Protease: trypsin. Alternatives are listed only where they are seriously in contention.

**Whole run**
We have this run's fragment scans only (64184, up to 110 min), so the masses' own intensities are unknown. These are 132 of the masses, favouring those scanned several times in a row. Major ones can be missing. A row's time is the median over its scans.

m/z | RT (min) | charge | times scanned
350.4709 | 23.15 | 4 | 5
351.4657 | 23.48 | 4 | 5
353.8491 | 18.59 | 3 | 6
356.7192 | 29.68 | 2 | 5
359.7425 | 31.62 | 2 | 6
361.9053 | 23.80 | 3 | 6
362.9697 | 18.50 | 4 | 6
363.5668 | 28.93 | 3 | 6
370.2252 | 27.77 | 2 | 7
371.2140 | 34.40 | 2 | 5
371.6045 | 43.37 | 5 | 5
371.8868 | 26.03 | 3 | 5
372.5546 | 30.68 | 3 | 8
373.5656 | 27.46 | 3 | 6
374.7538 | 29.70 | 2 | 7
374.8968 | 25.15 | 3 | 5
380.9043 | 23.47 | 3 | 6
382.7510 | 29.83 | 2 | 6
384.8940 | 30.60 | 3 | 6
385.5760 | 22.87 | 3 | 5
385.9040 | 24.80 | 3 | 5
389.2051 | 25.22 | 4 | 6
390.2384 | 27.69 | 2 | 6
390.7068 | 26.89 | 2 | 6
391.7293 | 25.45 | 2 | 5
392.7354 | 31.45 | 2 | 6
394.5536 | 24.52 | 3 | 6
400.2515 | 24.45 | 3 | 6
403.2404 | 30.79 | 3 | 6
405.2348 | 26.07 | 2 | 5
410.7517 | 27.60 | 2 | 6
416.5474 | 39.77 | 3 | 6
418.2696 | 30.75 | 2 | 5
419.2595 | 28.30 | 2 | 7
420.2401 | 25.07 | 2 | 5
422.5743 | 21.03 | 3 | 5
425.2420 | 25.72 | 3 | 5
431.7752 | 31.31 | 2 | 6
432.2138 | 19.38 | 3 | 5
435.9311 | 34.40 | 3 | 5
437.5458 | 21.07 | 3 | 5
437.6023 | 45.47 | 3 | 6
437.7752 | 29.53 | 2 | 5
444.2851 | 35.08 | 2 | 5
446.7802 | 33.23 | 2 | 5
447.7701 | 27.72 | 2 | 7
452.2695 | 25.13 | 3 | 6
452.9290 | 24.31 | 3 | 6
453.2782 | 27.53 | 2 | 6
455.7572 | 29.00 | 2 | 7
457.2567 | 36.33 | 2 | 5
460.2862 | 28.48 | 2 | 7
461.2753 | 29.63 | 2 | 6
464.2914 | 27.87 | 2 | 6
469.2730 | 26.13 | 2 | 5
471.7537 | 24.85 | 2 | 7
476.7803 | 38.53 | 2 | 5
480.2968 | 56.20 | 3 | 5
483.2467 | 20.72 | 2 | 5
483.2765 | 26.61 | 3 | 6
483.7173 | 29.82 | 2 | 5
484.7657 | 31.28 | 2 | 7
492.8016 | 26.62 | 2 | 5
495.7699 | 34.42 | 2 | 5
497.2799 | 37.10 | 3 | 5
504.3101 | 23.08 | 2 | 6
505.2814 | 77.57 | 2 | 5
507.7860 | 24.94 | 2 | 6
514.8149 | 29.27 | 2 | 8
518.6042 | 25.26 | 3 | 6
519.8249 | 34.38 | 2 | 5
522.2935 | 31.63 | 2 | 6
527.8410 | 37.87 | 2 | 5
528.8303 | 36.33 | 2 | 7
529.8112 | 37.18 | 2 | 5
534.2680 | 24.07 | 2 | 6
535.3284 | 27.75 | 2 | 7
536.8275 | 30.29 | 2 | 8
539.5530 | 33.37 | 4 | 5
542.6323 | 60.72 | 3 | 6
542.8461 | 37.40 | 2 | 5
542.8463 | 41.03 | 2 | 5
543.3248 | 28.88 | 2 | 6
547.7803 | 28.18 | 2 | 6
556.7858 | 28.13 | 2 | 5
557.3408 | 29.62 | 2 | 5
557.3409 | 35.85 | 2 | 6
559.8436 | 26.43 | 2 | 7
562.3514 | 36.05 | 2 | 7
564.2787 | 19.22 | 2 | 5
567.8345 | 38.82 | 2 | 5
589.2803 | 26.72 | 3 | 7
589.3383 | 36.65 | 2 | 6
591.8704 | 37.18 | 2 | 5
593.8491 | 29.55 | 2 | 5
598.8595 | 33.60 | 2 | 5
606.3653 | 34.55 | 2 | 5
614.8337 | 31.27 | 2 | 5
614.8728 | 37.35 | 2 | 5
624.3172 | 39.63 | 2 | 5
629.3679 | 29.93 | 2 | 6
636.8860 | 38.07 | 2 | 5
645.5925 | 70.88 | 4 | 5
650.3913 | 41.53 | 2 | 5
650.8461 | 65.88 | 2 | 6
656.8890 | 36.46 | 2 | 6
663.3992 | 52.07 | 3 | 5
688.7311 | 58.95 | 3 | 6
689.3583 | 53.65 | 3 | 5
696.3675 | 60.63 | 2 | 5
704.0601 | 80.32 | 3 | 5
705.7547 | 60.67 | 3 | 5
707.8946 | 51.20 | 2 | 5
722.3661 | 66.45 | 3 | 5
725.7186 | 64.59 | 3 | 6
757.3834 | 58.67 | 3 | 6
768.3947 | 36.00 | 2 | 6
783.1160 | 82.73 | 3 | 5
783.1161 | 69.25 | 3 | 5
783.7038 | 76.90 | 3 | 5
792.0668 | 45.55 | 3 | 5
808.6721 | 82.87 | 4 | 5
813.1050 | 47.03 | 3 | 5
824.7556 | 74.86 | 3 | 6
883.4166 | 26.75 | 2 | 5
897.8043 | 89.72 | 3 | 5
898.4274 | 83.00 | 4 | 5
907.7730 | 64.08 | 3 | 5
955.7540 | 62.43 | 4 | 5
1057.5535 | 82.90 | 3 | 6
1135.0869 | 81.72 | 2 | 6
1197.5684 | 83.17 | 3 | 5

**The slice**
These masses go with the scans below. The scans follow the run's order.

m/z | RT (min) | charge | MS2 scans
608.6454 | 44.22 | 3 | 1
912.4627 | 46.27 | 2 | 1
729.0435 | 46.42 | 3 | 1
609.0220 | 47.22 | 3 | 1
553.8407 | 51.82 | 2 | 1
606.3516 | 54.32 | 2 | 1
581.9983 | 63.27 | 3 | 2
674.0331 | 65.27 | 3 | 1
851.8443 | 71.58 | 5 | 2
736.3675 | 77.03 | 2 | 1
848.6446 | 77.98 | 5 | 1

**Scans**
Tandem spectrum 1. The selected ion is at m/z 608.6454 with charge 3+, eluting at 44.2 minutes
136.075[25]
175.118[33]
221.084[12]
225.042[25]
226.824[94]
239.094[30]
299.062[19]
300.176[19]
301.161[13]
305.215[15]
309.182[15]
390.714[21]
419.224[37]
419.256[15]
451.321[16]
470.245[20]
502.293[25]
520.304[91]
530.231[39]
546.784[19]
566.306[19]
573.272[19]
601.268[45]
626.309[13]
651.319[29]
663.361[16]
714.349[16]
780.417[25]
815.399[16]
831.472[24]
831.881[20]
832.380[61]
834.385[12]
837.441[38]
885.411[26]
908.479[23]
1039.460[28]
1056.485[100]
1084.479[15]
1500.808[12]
Hits:
1. (tmtpro)-GGTPYGATTIAGGDGS(-h2o)R: 85%
2. anything else: 15%
Interpreted peaks:
- 136.075: immonium Y
- 175.118: y1
- 301.161: y3
- 305.215: tag ion
- 419.256: b2
- 502.293: b3-18
- 520.304: b3
- 530.231: y6
- 601.268: y7
- 714.349: y8
- 780.417: b5
- 815.399: y9
- 837.441: b6
- 908.479: b7

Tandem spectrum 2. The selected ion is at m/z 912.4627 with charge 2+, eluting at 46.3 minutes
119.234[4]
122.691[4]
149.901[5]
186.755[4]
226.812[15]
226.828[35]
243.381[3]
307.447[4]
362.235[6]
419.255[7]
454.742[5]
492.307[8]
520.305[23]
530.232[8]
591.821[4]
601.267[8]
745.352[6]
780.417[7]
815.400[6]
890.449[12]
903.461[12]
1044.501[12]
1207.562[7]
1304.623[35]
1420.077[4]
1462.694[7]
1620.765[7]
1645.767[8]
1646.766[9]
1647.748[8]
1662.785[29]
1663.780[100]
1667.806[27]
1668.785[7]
Hits:
1. (tmtpro)-GGTPYGATTIAGGD(-h2o)GSR: 45%
2. (tmtpro)-GGTPYGATTIAGGDGS(-h2o)R: 35%
3. anything else: 20%
Interpreted peaks under the best match:
- 362.235: b1
- 419.255: b2
- 492.307: a3
- 520.305: b3
- 530.232: y6
- 601.267: y7
- 780.417: b5
- 815.400: y9
- 903.461: prec-18(2+)
- 1044.501: y12
- 1207.562: y13
- 1304.623: y14
- 1462.694: y16

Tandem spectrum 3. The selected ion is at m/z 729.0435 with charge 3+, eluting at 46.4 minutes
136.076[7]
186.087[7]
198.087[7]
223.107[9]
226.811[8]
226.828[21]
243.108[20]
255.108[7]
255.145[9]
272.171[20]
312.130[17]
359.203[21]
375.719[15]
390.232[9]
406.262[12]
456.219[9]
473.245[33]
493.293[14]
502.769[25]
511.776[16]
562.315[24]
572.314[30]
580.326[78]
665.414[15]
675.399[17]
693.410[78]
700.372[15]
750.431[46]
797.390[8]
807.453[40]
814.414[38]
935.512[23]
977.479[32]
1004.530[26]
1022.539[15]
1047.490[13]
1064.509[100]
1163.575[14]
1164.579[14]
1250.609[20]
Hits:
1. (tmtpro)-TSSIGGQSVSYNQVNSPR: 99%
Interpreted peaks:
- 136.076: immonium Y
- 186.087: int. GQ
- 243.108: int. NQ
- 255.145: y2-17
- 272.171: y2
- 359.203: y3
- 406.262: b1
- 456.219: y4-17
- 473.245: y4
- 493.293: b2
- 562.315: b3-18
- 572.314: y5
- 580.326: b3
- 665.414: a4
- 675.399: b4-18
- 693.410: b4
- 700.372: y6
- 750.431: b5
- 797.390: y7-17
- 807.453: b6
- 814.414: y7
- 935.512: b7
- 977.479: y8
- 1004.530: b8-18
- 1022.539: b8
- 1047.490: y9-17
- 1064.509: y9
- 1163.575: y10
- 1164.579: y10 13C
- 1250.609: y11

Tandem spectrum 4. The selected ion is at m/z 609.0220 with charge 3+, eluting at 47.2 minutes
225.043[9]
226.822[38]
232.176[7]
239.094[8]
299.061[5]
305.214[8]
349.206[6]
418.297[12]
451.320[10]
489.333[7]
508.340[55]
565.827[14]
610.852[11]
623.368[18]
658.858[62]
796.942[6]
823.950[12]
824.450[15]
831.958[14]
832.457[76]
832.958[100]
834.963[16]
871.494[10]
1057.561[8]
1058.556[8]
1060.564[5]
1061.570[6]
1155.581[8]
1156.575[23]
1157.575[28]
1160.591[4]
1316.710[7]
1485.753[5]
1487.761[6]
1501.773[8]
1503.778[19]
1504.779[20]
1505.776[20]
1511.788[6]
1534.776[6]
Hits:
1. (tmtpro)-IANRELEAN(deam)GK(tmtpro) via the M+1 peak: 90%
Interpreted peaks:
- 305.214: tag ion
- 418.297: b1
- 451.320: y1
- 489.333: b2
- 508.340: y2
- 565.827: b7(2+)
- 623.368: y3
- 658.858: b9(2+)
- 871.494: b5-17
- 1316.710: b9

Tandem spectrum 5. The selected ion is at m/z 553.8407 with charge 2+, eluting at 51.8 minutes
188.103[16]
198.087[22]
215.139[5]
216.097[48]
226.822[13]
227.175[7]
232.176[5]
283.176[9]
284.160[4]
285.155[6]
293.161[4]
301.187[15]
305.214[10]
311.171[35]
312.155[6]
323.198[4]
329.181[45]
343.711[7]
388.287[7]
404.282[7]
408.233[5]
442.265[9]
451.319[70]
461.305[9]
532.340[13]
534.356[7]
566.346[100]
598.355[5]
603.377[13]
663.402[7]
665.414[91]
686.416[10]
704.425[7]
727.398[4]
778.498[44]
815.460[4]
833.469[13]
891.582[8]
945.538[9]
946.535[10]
Hits:
1. NTLLVDK(tmtpro): 99%
Interpreted peaks:
- 188.103: a2
- 198.087: b2-18
- 215.139: int. TL
- 216.097: b2
- 227.175: int. LL
- 301.187: a3
- 305.214: tag ion
- 311.171: b3-18
- 312.155: b3-17
- 329.181: b3
- 442.265: b4
- 451.319: y1
- 566.346: y2
- 665.414: y3
- 778.498: y4
- 891.582: y5

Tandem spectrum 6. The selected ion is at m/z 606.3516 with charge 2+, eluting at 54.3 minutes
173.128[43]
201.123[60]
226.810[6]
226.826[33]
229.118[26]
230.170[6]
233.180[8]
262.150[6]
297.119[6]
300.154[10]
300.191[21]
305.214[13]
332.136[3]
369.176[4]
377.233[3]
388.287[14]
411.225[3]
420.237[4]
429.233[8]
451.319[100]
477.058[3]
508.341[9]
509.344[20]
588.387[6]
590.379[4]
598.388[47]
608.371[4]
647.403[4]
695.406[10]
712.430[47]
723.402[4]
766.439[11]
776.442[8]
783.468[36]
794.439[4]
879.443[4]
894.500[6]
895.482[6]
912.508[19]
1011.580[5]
Hits:
1. SIVEANFK(tmtpro): 99%
Interpreted peaks:
- 173.128: a2
- 201.123: b2
- 229.118: int. VE
- 300.154: int. VEA
- 300.191: b3
- 305.214: tag ion
- 411.225: b4-18
- 429.233: b4
- 451.319: y1
- 598.388: y2
- 695.406: y3-17
- 712.430: y3
- 766.439: y4-17
- 783.468: y4
- 894.500: y5-18
- 895.482: y5-17
- 912.508: y5
- 1011.580: y6

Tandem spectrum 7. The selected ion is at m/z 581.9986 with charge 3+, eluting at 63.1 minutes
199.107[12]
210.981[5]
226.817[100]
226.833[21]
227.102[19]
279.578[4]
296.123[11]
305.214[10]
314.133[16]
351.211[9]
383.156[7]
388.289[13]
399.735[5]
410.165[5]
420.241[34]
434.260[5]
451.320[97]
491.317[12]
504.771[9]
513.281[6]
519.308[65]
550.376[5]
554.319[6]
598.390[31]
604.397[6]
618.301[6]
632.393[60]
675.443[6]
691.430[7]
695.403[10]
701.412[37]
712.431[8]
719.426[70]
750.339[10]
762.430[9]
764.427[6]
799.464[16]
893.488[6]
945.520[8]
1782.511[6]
Hits:
1. (tmtpro)-DVISPESNFK(tmtpro): 99%
Interpreted peaks:
- 199.107: int. PE-28
- 227.102: int. PE
- 296.123: int. SPE-18
- 305.214: tag ion
- 314.133: int. SPE
- 420.241: b1
- 451.320: y1
- 491.317: a2
- 504.771: y6-17(2+)
- 513.281: y6(2+)
- 519.308: b2
- 598.390: y2
- 604.397: a3
- 632.393: b3
- 691.430: a4
- 695.403: y3-17
- 701.412: b4-18
- 712.431: y3
- 719.426: b4
- 799.464: y4
- 945.520: b6

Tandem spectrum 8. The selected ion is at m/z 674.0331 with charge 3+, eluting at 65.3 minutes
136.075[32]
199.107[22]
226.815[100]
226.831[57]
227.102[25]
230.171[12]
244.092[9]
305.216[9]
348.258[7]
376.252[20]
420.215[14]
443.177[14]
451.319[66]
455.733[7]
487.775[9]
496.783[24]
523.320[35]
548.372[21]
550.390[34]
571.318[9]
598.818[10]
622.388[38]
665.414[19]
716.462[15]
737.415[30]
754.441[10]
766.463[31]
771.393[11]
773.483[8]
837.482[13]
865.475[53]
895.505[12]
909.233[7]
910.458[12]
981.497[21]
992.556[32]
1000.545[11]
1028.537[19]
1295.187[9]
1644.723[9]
Hits:
1. (tmtpro)-AFVDQYPETDVK(tmtpro): 99%
Interpreted peaks:
- 136.075: immonium Y
- 199.107: int. PE-28
- 227.102: int. PE
- 244.092: int. DQ
- 305.216: tag ion
- 348.258: a1
- 376.252: b1
- 443.177: int. PETD
- 451.319: y1
- 487.775: y6-18(2+)
- 496.783: y6(2+)
- 523.320: b2
- 550.390: y2
- 622.388: b3
- 665.414: y3
- 737.415: b4
- 766.463: y4
- 837.482: a5
- 865.475: b5
- 895.505: y5
- 992.556: y6
- 1000.545: a6
- 1028.537: b6

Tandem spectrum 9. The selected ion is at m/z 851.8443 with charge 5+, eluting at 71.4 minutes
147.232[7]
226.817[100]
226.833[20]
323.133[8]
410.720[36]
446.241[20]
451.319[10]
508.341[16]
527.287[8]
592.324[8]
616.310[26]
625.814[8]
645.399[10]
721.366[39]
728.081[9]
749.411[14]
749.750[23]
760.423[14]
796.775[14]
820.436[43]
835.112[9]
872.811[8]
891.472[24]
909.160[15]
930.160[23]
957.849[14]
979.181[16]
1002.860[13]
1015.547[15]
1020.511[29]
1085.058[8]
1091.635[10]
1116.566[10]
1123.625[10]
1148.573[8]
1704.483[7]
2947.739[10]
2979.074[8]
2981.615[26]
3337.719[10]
Hits:
1. (tmtpro)-TADEVAEQTAFGDLDAAPVTRPPVVTVM(ox)GHVDHGK(tmtpro): 99%
Interpreted peaks:
- 451.319: y1
- 508.341: y2
- 527.287: y7(2+)
- 592.324: b3
- 645.399: y3
- 721.366: b4
- 749.411: y18(3+)
- 749.750: y18(3+) 13C
- 760.423: y4
- 796.775: y20(3+)
- 820.436: b5
- 835.112: y21(3+)
- 872.811: y22(3+)
- 891.472: b6
- 930.160: y24(3+)
- 979.181: y25(3+)
- 1002.860: y26(3+)
- 1020.511: b7
- 1123.625: y18(2+)
- 1148.573: b8

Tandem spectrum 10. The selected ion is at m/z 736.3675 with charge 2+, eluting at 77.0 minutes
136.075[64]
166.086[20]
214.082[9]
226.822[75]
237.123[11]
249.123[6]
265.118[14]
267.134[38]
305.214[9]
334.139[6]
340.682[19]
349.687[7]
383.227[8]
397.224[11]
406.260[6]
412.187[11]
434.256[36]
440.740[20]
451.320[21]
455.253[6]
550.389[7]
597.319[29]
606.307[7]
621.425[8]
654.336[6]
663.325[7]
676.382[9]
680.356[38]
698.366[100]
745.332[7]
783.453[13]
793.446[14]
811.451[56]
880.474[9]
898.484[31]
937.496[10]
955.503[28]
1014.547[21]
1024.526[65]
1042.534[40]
Hits:
1. (tmtpro)-EYTLSGSYTF: 99%
Interpreted peaks:
- 136.075: immonium Y
- 166.086: y1
- 237.123: int. YT-28
- 249.123: y2-18
- 265.118: int. YT
- 267.134: y2
- 305.214: tag ion
- 406.260: a1
- 412.187: y3-18
- 434.256: b1
- 597.319: b2
- 680.356: b3-18
- 698.366: b3
- 783.453: a4
- 793.446: b4-18
- 811.451: b4
- 880.474: b5-18
- 898.484: b5
- 937.496: b6-18
- 955.503: b6
- 1014.547: a7
- 1024.526: b7-18
- 1042.534: b7

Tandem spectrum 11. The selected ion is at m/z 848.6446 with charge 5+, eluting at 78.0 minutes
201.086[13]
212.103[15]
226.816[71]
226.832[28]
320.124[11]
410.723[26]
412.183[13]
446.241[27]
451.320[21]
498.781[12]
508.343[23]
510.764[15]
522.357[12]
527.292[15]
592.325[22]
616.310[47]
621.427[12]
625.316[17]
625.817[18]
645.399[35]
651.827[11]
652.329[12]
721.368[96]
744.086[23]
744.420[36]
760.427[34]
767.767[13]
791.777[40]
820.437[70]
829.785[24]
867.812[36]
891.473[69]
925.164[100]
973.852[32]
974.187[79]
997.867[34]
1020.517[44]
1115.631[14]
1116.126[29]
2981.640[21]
Against scan 9, the neutral mass is about 16.00 Da lighter. Shared peaks include scan 9's b5, b6, b7, y1, y2, y3, y4 and y7(2+). Shifted by that mass, divided by the ion's charge: that scan's y18(2+) to 1115.631, y18(3+) to 744.086, y21(3+) to 829.785, y25(3+) to 973.852.
Hits:
1. (tmtpro)-TADEVAEQTAFGDLDAAPVTRPPVVTVMGHVDHGK(tmtpro): 90%
Interpreted peaks:
- 201.086: int. AE
- 320.124: int. FGD
- 451.320: y1
- 498.781: y6(2+)
- 508.343: y2
- 527.292: y7(2+)
- 592.325: b3
- 645.399: y3
- 721.368: b4
- 744.086: y18(3+)
- 744.420: y18(3+) 13C
- 760.427: y4
- 767.767: y19(3+)
- 820.437: b5
- 829.785: y21(3+)
- 891.473: b6
- 973.852: y25(3+)
- 974.187: y25(3+) 13C
- 1020.517: b7
- 1115.631: y18(2+)
- 1116.126: y18(2+) 13C

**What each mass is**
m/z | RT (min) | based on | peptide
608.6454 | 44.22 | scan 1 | (tmtpro)-GGTPYGATTIAGGDGS(-h2o)R
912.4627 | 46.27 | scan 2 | (tmtpro)-GGTPYGATTIAGGD(-h2o)GSR (site uncertain)
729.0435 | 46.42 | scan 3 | (tmtpro)-TSSIGGQSVSYNQVNSPR
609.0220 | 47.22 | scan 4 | (tmtpro)-IANRELEAN(deam)GK(tmtpro) via the M+1 peak
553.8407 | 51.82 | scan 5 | NTLLVDK(tmtpro)
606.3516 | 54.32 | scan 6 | SIVEANFK(tmtpro)
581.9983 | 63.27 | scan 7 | (tmtpro)-DVISPESNFK(tmtpro)
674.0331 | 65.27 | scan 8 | (tmtpro)-AFVDQYPETDVK(tmtpro)
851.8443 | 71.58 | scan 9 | (tmtpro)-TADEVAEQTAFGDLDAAPVTRPPVVTVM(ox)GHVDHGK(tmtpro)
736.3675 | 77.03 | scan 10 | (tmtpro)-EYTLSGSYTF
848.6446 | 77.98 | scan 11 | (tmtpro)-TADEVAEQTAFGDLDAAPVTRPPVVTVMGHVDHGK(tmtpro)